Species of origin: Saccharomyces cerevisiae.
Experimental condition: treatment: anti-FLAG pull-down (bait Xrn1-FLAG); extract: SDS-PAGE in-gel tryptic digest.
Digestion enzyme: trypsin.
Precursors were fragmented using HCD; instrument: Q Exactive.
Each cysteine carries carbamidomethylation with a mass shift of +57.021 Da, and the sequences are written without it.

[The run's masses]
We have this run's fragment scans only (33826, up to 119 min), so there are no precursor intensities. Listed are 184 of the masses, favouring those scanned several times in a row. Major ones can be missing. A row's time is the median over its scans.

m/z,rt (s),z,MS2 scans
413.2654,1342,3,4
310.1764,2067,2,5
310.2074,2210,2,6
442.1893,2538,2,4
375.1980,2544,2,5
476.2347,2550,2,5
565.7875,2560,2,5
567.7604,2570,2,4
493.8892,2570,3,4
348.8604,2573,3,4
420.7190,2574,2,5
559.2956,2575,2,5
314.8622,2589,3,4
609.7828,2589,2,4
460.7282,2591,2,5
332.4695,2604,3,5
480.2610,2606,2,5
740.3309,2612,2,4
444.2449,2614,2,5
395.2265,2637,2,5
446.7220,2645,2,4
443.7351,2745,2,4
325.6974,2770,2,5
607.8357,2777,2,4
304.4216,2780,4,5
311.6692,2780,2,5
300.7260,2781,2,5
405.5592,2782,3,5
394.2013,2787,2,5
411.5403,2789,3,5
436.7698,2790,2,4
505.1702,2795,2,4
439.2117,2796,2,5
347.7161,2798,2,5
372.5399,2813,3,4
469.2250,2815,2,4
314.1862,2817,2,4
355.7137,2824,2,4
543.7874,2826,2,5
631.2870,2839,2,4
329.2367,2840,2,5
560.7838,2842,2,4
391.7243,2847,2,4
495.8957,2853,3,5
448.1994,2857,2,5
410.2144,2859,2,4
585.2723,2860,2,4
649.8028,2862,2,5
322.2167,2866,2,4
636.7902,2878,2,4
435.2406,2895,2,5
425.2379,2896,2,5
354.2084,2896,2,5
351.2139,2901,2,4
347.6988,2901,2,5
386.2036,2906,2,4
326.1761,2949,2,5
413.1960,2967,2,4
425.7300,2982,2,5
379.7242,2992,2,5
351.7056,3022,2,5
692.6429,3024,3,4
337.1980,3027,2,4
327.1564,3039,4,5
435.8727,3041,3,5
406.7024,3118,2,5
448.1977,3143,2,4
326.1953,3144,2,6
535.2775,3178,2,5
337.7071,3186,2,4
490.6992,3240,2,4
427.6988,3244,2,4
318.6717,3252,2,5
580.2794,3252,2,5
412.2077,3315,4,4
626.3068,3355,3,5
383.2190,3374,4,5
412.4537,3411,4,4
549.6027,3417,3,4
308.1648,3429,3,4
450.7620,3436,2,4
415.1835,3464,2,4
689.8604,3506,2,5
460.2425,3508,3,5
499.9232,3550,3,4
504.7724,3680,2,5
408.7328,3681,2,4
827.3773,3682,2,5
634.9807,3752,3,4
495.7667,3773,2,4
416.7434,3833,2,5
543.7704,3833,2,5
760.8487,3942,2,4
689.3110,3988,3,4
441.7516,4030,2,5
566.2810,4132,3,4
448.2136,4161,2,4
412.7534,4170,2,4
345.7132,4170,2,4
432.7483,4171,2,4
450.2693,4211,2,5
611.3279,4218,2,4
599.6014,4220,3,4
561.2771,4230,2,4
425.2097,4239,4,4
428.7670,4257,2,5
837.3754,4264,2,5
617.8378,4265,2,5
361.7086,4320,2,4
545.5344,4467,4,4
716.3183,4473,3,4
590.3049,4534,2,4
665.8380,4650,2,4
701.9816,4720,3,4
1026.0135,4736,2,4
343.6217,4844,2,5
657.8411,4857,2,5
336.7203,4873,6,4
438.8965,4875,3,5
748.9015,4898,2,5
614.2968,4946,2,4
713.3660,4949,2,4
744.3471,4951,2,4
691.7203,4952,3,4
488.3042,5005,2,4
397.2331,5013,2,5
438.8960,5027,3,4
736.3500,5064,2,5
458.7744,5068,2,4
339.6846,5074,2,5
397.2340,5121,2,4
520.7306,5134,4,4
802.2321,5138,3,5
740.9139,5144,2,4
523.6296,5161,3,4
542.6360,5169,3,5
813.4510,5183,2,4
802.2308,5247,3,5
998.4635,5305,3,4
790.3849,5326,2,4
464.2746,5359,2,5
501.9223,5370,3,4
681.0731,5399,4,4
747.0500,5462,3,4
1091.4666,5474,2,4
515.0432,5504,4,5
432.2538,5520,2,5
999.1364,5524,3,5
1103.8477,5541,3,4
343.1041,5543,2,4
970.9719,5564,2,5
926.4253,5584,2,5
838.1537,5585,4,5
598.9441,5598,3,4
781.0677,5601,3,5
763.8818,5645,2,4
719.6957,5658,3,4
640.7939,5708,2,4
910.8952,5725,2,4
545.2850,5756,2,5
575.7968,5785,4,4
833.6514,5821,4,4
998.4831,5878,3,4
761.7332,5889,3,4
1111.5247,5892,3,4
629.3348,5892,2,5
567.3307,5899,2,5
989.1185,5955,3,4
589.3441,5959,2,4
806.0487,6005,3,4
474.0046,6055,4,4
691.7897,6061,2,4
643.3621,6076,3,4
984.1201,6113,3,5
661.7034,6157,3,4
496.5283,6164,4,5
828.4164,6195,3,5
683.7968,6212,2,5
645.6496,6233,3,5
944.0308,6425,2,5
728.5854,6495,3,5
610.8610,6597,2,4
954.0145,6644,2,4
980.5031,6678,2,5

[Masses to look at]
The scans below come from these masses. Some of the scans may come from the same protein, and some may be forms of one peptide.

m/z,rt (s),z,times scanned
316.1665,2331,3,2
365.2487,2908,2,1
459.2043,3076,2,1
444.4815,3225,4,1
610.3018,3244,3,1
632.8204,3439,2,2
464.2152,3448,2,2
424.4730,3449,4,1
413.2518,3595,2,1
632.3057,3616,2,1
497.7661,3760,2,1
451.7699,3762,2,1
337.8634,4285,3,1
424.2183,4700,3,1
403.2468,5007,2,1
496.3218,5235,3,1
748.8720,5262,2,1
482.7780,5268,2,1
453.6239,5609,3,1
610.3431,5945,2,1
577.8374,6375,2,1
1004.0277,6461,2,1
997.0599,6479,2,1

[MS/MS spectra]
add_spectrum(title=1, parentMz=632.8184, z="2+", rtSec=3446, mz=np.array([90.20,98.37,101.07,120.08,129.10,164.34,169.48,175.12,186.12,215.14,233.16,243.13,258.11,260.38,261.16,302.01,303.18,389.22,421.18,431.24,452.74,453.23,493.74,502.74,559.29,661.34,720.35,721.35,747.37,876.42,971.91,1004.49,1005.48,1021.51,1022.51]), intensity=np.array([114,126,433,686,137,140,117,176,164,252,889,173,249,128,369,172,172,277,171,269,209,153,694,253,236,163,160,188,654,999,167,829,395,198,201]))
Peak identities:
ion	m/z
y(1) +R	175.12
y(2) +Q	303.18
y(3) +Q	431.24
y(4) +Q	559.29
y(6) +ST	747.37
y(7) +E	876.42
y(8) +Q	1004.49
y(8)^2	502.74
b(2) +FL	261.16
b(3) +Q	389.22
y(8)-H2O^2	493.74
a(2)	233.16
int QE	258.11
imm Q	101.07
imm F	120.08
Shortlist:
* FLQESTQQQR 99%

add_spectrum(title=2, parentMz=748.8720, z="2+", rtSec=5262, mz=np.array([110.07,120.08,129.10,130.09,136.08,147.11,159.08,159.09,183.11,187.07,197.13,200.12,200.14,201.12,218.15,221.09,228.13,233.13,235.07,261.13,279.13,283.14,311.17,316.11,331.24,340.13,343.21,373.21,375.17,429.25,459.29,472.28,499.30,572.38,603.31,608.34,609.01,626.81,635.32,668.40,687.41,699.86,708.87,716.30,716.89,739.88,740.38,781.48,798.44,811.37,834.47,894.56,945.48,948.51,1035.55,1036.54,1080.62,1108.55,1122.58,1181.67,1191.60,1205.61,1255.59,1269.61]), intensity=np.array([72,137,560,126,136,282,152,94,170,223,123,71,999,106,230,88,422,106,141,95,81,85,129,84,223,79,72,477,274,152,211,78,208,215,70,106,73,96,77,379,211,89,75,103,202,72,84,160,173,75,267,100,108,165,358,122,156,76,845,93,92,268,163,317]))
Peak identities:
ion	m/z
y(1) +K	147.11
y(2) +A	218.15
y(3) +L	331.24
y(4) +Q	459.29
y(5) +L	572.38
y(6) +D	687.41
y(7) +F	834.47
y(8) +N	948.51
y(9) +S	1035.55
y(10) +S	1122.58
y(11) +M[+15.9949]	1269.61
y(11)^2	635.32
b(2) +NL	228.13
b(3) +M[+15.9949]	375.17
y(1)-H2O	129.10
y(1)-NH3	130.09
y(2)-NH3	201.12
y(11)-CH4SO	1205.61
y(11)-CH4SO^2	603.31
b(3)-CH4SO	311.17
a(2)	200.14
int LM[+15.9949]-CO	233.13
int M[+15.9949]S	235.07
int LM[+15.9949]	261.13
imm F	120.08
Shortlist:
* NLM[+15.9949]SSNFDLQLAK 99%

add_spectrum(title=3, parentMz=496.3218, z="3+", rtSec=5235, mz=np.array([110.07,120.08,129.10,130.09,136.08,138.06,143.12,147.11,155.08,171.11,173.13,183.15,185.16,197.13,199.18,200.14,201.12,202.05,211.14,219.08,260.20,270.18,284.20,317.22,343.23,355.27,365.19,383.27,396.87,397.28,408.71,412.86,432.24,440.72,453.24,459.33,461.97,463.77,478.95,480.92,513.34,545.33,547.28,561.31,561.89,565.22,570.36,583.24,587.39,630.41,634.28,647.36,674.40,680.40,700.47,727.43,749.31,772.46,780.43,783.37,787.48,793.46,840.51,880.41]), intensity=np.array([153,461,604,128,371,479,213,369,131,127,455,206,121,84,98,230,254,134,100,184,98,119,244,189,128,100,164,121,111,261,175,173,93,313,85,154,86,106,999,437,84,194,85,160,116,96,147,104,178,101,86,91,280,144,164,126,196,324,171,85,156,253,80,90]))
Peak identities:
ion	m/z
y(1) +K	147.11
y(4) +ALK	459.33
y(5) +Q	587.39
y(6) +I	700.47
y(10)^2	561.89
y(11)^2 +H	630.41
b(3) +NIH	365.19
b(5) +PV	561.31
b(6) +I	674.40
b(7) +I	787.48
y(1)-H2O	129.10
y(1)-NH3	130.09
y(5)-NH3	570.36
a(2)	200.14
imm H	110.07
Shortlist:
* NIHPVIIIQALKK 99%

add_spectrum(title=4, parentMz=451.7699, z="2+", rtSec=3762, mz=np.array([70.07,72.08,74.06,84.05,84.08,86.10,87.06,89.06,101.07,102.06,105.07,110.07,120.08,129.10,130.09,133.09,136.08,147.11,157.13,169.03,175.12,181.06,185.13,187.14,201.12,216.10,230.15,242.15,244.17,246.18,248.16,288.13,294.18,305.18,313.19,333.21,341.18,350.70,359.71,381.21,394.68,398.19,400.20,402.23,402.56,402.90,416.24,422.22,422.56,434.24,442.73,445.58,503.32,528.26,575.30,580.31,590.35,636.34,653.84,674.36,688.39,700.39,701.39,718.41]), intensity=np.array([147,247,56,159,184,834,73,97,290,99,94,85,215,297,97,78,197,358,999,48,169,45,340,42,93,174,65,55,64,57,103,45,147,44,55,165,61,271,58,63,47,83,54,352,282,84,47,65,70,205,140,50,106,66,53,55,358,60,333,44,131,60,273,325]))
Peak identities:
ion	m/z
y(1) +K	147.11
y(2) +V	246.18
y(3) +S	333.21
y(5) +GI	503.32
y(6) +S	590.35
y(7) +Q	718.41
y(7)^2	359.71
b(2) +AL	185.13
b(3) +Q	313.19
y(1)-H2O	129.10
y(1)-NH3	130.09
y(7)-H2O	700.39
y(7)-NH3	701.39
y(7)-H2O^2	350.70
a(2)	157.13
int IS	201.12
int QS	216.10
int LQ	242.15
imm V	72.08
imm Q-NH3	84.05
imm K-NH3	84.08
imm L/I	86.10
imm Q	101.07
Shortlist:
* ALQSGISVK 99%

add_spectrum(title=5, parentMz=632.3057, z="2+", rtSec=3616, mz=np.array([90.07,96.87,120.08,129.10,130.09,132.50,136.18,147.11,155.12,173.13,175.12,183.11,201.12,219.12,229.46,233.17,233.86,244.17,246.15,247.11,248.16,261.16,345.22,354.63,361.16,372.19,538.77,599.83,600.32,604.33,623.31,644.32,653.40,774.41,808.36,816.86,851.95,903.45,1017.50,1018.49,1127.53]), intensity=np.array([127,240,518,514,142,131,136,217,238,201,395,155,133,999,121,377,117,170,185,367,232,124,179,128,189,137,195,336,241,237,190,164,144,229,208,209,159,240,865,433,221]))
Peak identities:
ion	m/z
y(1) +R	175.12
y(2) +A	246.15
y(3) +V	345.22
y(7)	774.41
y(8) +E	903.45
y(9) +N	1017.50
b(2) +M[+15.9949]V	247.11
b(3) +N	361.16
b(2)-CH4SO	183.11
a(2)	219.12
Shortlist:
* M[+15.9949]VNESDNIVAR 99%

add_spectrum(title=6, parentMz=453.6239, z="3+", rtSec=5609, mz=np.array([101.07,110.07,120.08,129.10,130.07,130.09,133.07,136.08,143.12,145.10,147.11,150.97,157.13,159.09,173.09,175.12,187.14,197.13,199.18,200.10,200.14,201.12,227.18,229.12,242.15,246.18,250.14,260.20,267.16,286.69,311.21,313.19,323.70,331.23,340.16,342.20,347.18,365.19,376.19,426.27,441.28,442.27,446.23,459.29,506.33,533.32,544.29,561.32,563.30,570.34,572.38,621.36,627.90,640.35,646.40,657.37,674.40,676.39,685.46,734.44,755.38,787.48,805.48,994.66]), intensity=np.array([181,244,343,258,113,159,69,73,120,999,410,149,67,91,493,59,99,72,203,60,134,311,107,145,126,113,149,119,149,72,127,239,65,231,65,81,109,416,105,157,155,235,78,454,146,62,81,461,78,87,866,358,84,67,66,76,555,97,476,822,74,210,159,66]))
Against scan 3, the neutral mass is about 128.09 Da lighter. Shared peaks include that scan's b(3), b(5), b(6), b(7) and y(1). Moved by the same mass: scan 3's y(4) to 331.23 (y(3) here), y(5) to 459.29 (y(4) here), y(6) to 572.38 (y(5) here).
Peak identities:
ion	m/z
y(1) +K	147.11
y(2) +L	260.20
y(3) +A	331.23
y(4) +Q	459.29
y(5) +I	572.38
y(5)^2	286.69
y(6) +I	685.46
y(9) +PVI	994.66
b(3) +NIH	365.19
b(5) +PV	561.32
b(6) +I	674.40
b(7) +I	787.48
y(1)-H2O	129.10
y(1)-NH3	130.09
y(4)-H2O	441.28
y(4)-NH3	442.27
b(3)-H2O	347.18
b(5)-NH3	544.29
b(6)-NH3	657.37
a(2)	200.14
a(5)	533.32
a(6)	646.40
int PV	197.13
int II-CO	199.18
int QA	200.10
int II	227.18
int IQ	242.15
int IQA	313.19
int IIQA	426.27
imm Q	101.07
imm H	110.07
Shortlist:
* NIHPVIIIQALK 99%
Probable second peptide in the scan: TALDLFVK (2+, m/z 453.77): b(2) 173.09, y(2) 246.18, y(4) 506.33, y(5) 621.36, y(6) 734.44, y(7) 805.48

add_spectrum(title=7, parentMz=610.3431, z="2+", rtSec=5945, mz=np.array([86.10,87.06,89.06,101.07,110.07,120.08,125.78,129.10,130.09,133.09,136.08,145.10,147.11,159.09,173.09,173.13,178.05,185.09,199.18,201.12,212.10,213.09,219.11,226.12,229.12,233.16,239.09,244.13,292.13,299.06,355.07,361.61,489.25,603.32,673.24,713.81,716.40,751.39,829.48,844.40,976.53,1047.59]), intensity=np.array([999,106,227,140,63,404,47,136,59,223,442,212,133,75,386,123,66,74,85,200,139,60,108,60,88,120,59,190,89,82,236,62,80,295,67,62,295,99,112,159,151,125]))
Peak identities:
ion	m/z
y(1) +K	147.11
y(5)	603.32
y(6) +L	716.40
y(7) +I	829.48
y(9) +AF	1047.59
b(2) +TA	173.09
b(3) +A	244.13
y(1)-H2O	129.10
y(1)-NH3	130.09
b(3)-H2O	226.12
a(2)	145.10
int VE-CO	201.12
int AF	219.11
int VE	229.12
imm L/I	86.10
imm F	120.08
Shortlist:
* TAAFILPMVEK 99%

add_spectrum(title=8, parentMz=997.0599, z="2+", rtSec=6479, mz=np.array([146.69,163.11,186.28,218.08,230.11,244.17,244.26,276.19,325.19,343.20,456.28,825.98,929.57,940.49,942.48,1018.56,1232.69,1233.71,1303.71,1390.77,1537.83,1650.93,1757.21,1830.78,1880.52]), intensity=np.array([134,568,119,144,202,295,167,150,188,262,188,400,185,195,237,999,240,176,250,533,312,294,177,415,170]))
Peak identities:
ion	m/z
y(9)	1018.56
y(11) +TL	1232.69
y(12) +A	1303.71
y(13) +S	1390.77
y(14) +F	1537.83
b(2) +QT	230.11
b(3) +L	343.20
b(4) +L	456.28
b(3)-H2O	325.19
Shortlist:
* QTLLFSATLPNSLVDFVK 90%

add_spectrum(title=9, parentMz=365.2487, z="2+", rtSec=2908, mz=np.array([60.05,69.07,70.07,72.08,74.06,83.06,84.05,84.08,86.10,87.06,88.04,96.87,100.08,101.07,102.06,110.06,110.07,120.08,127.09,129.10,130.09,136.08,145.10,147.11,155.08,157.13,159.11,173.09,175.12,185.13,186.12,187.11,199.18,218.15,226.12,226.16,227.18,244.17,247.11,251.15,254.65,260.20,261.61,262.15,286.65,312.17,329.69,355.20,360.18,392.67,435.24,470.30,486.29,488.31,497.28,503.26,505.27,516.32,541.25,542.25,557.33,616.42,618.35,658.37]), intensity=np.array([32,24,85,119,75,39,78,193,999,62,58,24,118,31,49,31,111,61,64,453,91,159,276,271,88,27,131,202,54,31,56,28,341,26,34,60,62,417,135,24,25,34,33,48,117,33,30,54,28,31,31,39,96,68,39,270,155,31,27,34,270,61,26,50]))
Peak identities:
ion	m/z
y(1) +K	147.11
y(2) +L	260.20
b(2) +VS	187.11
b(5) +LAV	470.30
y(1)-H2O	129.10
y(1)-NH3	130.09
a(2)	159.11
imm S	60.05
imm V	72.08
imm K-NH3	84.08
imm L/I	86.10
Shortlist:
* VSLAVLK 75%
* VLSVAIK 5%
More than one peptide fits the precursor and some of the fragments.

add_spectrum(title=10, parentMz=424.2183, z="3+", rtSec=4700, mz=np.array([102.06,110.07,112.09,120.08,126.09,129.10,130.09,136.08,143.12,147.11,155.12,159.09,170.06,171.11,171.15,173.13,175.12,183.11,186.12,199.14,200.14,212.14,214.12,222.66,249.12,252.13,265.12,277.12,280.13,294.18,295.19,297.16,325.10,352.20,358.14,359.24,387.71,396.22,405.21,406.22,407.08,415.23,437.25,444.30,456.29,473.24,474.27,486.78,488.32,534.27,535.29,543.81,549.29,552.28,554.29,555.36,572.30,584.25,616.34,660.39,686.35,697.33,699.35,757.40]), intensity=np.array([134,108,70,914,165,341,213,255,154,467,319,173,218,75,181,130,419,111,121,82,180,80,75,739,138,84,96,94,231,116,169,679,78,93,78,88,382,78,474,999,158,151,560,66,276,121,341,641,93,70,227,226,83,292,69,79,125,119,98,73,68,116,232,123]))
Peak identities:
ion	m/z
y(1) +R	175.12
y(4) +EFT	552.28
y(5) +F	699.35
b(4)	473.24
b(5) +V	572.30
y(4)-H2O	534.27
b(5)-H2O	554.29
imm E	102.06
imm R-NH3	112.09
imm F	120.08
Shortlist:
* NKETVFEFTR 65%

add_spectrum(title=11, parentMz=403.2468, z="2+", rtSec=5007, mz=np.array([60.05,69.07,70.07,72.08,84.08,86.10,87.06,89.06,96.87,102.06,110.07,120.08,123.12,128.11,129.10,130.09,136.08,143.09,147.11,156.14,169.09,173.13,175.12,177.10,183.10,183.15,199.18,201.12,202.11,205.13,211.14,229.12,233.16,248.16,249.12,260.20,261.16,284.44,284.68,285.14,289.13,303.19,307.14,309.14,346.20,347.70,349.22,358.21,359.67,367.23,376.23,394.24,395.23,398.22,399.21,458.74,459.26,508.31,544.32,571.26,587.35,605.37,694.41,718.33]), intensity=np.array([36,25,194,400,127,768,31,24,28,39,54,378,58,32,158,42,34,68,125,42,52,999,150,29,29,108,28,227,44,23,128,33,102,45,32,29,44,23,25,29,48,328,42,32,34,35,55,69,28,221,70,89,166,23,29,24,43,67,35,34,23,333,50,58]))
Peak identities:
ion	m/z
y(1) +K	147.11
y(2) +T	248.16
y(3) +F	395.23
y(4) +L	508.31
y(5) +P	605.37
y(5)^2	303.19
b(2) +SI	201.12
y(1)-H2O	129.10
y(1)-NH3	130.09
y(5)-H2O	587.35
a(1)	60.05
a(2)	173.13
p-H2O^2	394.24
int IP-CO	183.15
int IP	211.14
int LF-CO	233.16
int FT	249.12
int LF	261.16
int PLF	358.21
int PLFT	459.26
imm P	70.07
imm K-NH3	84.08
imm L/I	86.10
imm F	120.08
Shortlist:
* SIPLFTK 99%

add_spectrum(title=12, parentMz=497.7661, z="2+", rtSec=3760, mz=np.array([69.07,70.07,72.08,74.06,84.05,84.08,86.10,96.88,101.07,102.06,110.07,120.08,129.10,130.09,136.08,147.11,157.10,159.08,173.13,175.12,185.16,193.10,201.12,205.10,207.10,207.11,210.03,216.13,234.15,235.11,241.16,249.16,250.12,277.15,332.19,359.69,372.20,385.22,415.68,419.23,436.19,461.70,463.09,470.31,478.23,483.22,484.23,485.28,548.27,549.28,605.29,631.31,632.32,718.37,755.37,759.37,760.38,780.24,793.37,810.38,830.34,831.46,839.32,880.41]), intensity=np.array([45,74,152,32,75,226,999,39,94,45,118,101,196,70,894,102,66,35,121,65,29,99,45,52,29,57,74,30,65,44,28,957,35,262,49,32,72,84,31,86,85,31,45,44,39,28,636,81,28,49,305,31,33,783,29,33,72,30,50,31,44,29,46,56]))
Peak identities:
ion	m/z
y(1) +K	147.11
y(3) +GQ	332.19
y(4) +S	419.23
y(5) +E	548.27
y(6) +G	605.29
y(7) +I	718.37
y(7)^2	359.69
y(8) +I	831.46
b(2) +YI	277.15
y(1)-H2O	129.10
y(1)-NH3	130.09
a(2)	249.16
imm E-H2O	84.05
imm K-NH3	84.08
imm L/I	86.10
imm Q	101.07
imm E	102.06
imm Y	136.08
Shortlist:
* YIIGESGQK 99%

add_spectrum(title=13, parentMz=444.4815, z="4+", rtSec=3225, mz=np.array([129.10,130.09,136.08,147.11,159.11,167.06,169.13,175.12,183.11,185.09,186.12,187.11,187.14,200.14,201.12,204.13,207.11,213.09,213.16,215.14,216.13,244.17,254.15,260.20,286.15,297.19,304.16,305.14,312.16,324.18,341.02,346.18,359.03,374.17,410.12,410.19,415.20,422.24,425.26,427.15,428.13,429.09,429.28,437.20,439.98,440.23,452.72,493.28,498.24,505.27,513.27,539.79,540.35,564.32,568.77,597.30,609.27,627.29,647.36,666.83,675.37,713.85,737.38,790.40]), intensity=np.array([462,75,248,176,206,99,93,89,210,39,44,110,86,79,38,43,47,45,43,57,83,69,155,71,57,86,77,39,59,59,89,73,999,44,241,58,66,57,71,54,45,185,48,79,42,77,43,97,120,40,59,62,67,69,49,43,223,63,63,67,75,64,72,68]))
Peak identities:
ion	m/z
y(1) +K	147.11
y(3) +M[+15.9949]K	422.24
y(4) +A	493.28
y(5) +A	564.32
y(10)^2	568.77
y(12)^2 +PV	666.83
y(1)-H2O	129.10
y(1)-NH3	130.09
y(4)-CH4SO	429.28
y(8)-H2O^2	452.72
b(7)-NH3	737.38
b(11)-H2O^2	597.30
a(2)	200.14
p-H2O^4	439.98
p-H2O^4+i	440.23
Shortlist:
* QVSKPVDVENDAAM[+15.9949]KK 90%

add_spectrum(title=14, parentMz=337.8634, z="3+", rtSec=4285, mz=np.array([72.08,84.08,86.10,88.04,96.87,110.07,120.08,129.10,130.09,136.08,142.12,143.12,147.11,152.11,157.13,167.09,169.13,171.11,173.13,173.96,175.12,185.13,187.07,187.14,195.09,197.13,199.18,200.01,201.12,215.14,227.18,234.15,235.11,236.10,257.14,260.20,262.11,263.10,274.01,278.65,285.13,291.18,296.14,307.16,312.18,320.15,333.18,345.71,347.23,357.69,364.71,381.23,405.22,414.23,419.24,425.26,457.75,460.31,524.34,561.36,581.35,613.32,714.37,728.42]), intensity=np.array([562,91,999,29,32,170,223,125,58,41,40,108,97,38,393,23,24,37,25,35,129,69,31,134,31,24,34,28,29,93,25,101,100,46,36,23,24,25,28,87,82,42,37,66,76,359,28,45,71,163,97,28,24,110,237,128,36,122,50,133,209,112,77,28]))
Peak identities:
ion	m/z
y(1) +R	175.12
y(3) +PF	419.24
y(4)^2 +H	278.65
y(5) +G	613.32
y(5)^2	307.16
y(6) +T	714.37
y(6)^2	357.69
y(7)^2 +L	414.23
b(2) +AI	185.13
y(7)-H2O^2	405.22
a(2)	157.13
int GH-CO	167.09
int LT-CO	187.14
int GH	195.09
int LT-H2O	197.13
int IL-CO	199.18
int LT	215.14
int IL	227.18
int TGH	296.14
imm L/I	86.10
imm H	110.07
imm F	120.08
Shortlist:
* AILTGHPFR 99%

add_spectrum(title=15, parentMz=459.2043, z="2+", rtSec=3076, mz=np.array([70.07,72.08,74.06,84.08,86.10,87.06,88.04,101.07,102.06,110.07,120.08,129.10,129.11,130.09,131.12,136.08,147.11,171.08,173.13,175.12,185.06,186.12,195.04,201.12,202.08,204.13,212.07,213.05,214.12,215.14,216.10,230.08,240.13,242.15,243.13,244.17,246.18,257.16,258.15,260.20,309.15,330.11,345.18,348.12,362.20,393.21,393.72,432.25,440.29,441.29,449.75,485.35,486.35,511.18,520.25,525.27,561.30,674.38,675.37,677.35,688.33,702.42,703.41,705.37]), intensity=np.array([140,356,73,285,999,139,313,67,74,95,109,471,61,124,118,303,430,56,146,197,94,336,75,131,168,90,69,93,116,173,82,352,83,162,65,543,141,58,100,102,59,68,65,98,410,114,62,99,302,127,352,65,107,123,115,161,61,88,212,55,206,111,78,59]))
Peak identities:
ion	m/z
y(1) +K	147.11
y(3) +SQ	362.20
y(4) +Y	525.27
y(5) +Y	688.33
b(2) +DN	230.08
y(1)-H2O	129.10
y(1)-NH3	130.09
y(2)-H2O	257.16
y(2)-NH3	258.15
y(3)-NH3	345.18
b(2)-H2O	212.07
b(2)-NH3	213.05
a(1)	88.04
a(2)	202.08
imm K-NH3	84.08
imm N	87.06
imm Q	101.07
imm Y	136.08
Shortlist:
* DNYYSQK 95%

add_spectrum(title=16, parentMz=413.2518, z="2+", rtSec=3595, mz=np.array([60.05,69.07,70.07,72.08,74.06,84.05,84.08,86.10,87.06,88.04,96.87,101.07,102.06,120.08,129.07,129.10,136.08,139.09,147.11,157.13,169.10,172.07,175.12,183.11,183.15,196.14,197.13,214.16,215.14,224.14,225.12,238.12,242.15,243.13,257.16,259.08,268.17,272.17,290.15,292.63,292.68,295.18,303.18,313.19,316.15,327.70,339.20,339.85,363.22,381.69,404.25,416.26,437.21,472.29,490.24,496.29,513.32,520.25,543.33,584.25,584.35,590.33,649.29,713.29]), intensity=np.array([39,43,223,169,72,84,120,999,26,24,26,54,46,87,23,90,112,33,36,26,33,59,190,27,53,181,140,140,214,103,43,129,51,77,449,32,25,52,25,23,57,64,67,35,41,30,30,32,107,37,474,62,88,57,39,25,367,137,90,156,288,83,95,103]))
Peak identities:
ion	m/z
y(1) +R	175.12
y(2) +Q	303.18
y(3) +I	416.26
y(4) +P	513.32
y(4)^2	257.16
y(5) +A	584.35
y(5)^2	292.68
b(2) +QL	242.15
b(3) +A	313.19
y(4)-NH3	496.29
b(2)-H2O	224.14
b(2)-NH3	225.12
b(3)-H2O	295.18
a(1)	101.07
a(2)	214.16
p-H2O^2	404.25
int AP	169.10
int PIQ	339.20
imm P	70.07
imm Q-NH3	84.05
imm L/I	86.10
Shortlist:
* QLAPIQR 98%

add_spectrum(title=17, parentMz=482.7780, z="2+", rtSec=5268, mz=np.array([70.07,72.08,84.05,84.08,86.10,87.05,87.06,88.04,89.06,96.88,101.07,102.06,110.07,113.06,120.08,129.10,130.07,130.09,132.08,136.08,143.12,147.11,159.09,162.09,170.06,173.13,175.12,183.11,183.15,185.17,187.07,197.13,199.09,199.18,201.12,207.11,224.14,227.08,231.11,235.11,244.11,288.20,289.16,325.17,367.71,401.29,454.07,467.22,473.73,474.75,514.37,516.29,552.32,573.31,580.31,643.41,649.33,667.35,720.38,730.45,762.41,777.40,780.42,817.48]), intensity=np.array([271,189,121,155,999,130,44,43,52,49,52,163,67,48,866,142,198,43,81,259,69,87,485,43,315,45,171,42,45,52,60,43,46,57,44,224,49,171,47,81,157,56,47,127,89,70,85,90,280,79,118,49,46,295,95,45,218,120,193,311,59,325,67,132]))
Peak identities:
ion	m/z
y(1) +R	175.12
y(2) +L	288.20
y(3) +L	401.29
y(4) +L	514.37
y(5) +E	643.41
y(6) +S	730.45
y(7) +S	817.48
b(2) +FS	235.11
a(2)	207.11
imm E-H2O	84.05
imm L/I	86.10
imm E	102.06
imm F	120.08
Shortlist:
* FSSELLLR 99%

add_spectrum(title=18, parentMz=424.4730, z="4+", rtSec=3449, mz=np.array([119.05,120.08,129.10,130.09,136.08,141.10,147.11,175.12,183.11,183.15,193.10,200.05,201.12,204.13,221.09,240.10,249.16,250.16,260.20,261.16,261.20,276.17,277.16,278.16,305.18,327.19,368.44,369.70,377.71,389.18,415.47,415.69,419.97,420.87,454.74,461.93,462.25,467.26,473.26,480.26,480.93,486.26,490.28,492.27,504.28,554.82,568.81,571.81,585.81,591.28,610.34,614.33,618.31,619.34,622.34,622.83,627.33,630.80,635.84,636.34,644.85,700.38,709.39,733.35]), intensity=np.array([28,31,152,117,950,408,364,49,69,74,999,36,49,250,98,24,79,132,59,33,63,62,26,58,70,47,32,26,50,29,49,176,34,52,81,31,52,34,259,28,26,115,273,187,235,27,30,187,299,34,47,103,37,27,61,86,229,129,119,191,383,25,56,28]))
Peak identities: none made
Shortlist: none found

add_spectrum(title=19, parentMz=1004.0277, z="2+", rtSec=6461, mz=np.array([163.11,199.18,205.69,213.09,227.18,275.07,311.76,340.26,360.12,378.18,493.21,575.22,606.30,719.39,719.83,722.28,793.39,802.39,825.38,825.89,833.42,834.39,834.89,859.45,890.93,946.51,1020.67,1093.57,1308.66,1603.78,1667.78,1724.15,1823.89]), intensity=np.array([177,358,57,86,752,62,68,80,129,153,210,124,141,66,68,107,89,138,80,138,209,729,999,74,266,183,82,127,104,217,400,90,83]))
Peak identities:
ion	m/z
y(3) +CAK	378.18
y(4) +D	493.21
y(5) +L	606.30
y(6) +I	719.39
y(7) +N	833.42
y(8) +L	946.51
y(9) +F	1093.57
y(11) +TN	1308.66
y(14) +PDM[+15.9949]	1667.78
y(14)^2	834.39
y(15)^2 +I	890.93
b(2) +II	227.18
b(3) +I	340.26
y(12)-NH3^2	719.83
y(14)-CH4SO	1603.78
y(14)-CH4SO^2	802.39
y(14)-H2O^2	825.38
y(14)-NH3^2	825.89
a(2)	199.18
int PD	213.09
int PDM[+15.9949]	360.12
int PDM[+15.9949]TN	575.22
int PDM[+15.9949]TNF	722.28
y(14)^2+i	834.89
Shortlist:
* IIIPDM[+15.9949]TNFLNILDCAK 90%

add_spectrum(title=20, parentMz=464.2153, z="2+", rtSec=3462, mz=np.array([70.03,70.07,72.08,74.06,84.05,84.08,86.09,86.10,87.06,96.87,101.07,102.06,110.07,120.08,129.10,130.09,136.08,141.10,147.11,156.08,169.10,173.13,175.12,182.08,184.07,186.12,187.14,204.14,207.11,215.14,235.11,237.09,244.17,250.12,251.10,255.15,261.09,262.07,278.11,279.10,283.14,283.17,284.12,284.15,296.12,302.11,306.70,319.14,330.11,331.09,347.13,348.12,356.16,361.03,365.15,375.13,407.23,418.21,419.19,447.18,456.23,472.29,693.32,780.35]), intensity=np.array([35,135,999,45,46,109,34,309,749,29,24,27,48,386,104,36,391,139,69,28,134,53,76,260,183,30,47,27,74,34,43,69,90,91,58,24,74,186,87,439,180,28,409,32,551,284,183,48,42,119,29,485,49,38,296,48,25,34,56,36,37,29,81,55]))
Peak identities:
ion	m/z
y(1) +K	147.11
y(2) +P	244.17
y(3) +Y	407.23
y(6) +GND	693.32
y(7) +S	780.35
b(2) +FS	235.11
y(1)-H2O	129.10
y(1)-NH3	130.09
a(2)	207.11
imm P	70.07
imm K-NH3	84.08
imm N	87.06
imm F	120.08
imm Y	136.08
Shortlist:
* FSGNDYPK 95%

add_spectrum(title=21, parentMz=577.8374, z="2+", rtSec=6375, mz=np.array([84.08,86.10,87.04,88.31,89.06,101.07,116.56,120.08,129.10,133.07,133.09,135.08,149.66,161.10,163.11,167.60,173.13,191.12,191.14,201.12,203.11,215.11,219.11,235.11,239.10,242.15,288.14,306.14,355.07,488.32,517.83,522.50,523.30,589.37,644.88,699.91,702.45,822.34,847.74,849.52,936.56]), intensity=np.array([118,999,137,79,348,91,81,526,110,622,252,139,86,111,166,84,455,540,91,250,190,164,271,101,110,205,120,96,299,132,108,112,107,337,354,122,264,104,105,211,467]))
Peak identities:
ion	m/z
y(4)	488.32
y(5) +T	589.37
y(6) +L	702.45
y(7) +F	849.52
y(8) +S	936.56
b(2) +AF	219.11
b(3) +S	306.14
b(3)-H2O	288.14
a(2)	191.12
int VT-CO	173.13
int VT	201.12
int FS	235.11
imm L/I	86.10
imm F	120.08
Shortlist:
* AFSFLTIVTR 90%

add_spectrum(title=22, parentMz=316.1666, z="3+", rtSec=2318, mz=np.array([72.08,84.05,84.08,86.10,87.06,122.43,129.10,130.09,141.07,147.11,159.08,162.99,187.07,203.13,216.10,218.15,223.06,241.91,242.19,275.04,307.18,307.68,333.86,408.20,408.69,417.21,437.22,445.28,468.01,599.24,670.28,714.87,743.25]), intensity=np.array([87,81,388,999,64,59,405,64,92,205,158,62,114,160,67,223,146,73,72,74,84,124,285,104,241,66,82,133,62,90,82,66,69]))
Peak identities: none made
Shortlist: no confident match

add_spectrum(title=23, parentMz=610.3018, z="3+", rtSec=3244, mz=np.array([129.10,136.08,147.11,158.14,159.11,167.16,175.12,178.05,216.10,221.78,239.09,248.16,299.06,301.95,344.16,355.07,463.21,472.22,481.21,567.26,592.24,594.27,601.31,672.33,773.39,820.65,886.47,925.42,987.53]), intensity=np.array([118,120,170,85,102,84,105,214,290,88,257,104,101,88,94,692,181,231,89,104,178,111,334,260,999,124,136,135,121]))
Peak identities:
ion	m/z
y(1) +R	175.12
y(5)	601.31
y(6) +A	672.33
y(7) +T	773.39
y(8) +I	886.47
y(9) +T	987.53
b(2) +SQ	216.10
b(3) +Q	344.16
b(4) +Q	472.22
b(8)-H2O	925.42
Shortlist:
* SQQQQQNTITATNNPR 99%

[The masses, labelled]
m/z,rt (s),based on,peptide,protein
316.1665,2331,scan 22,unknown,-
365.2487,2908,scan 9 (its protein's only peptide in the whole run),VSLAVLK (uncertain),"MSB3, if the peptide is right (rests on one peptide)"
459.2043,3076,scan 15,DNYYSQK,DBP10
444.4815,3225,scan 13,QVSKPVDVENDAAM[+15.9949]KK,CCT3
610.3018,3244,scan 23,SQQQQQNTITATNNPR,TAF12
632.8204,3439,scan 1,FLQESTQQQR,TAF12
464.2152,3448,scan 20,FSGNDYPK,UTP8
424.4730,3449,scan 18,unknown,-
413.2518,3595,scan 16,QLAPIQR,DBP10
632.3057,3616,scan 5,M[+15.9949]VNESDNIVAR,PDR1
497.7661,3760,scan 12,YIIGESGQK,DBP10
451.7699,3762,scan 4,ALQSGISVK,DBP10
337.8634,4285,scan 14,AILTGHPFR,TSR1
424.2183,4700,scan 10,NKETVFEFTR (uncertain),"DBP10, if the peptide is right"
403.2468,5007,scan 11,SIPLFTK,TSR1
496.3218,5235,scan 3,NIHPVIIIQALKK,CCT3
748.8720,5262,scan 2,NLM[+15.9949]SSNFDLQLAK,DBP10
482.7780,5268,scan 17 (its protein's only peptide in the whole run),FSSELLLR,RSC58 (rests on one peptide)
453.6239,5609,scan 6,NIHPVIIIQALK,CCT3
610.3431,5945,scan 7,TAAFILPMVEK,DBP10
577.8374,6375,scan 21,AFSFLTIVTR,PDR1
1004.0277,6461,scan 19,IIIPDM[+15.9949]TNFLNILDCAK,TSR1
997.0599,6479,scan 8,QTLLFSATLPNSLVDFVK,DBP10

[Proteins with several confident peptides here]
- Scans 1 and 23: 2 peptides of SAGA complex/transcription factor TFIID complex subunit TAF12 (TAF12, Q03761). These scans cover residues 238-247 and 304-319 of its 539 residues.
- Scans 2, 4, 7, 8, 12, 15 and 16: 7 peptides of ATP-dependent RNA helicase DBP10 (DBP10, Q12389). These scans cover residues 188-198, 314-331, 612-624, 709-715, 856-864, 934-940 and 946-954 of its 995 residues. Scan 10 may belong here too.
- Scans 3, 6 and 13: 3 peptides of T-complex protein 1 subunit gamma (CCT3, P39077). These scans cover residues 115-127 and 138-153 of its 534 residues.
- Scans 5 and 21: 2 peptides of Transcription factor PDR1 (PDR1, P12383). These scans cover residues 694-704 and 812-821 of its 1068 residues.
- Scans 11, 14 and 19: 3 peptides of Ribosome biogenesis protein TSR1 (TSR1, Q07381). These scans cover residues 137-153, 701-709 and 732-738 of its 788 residues.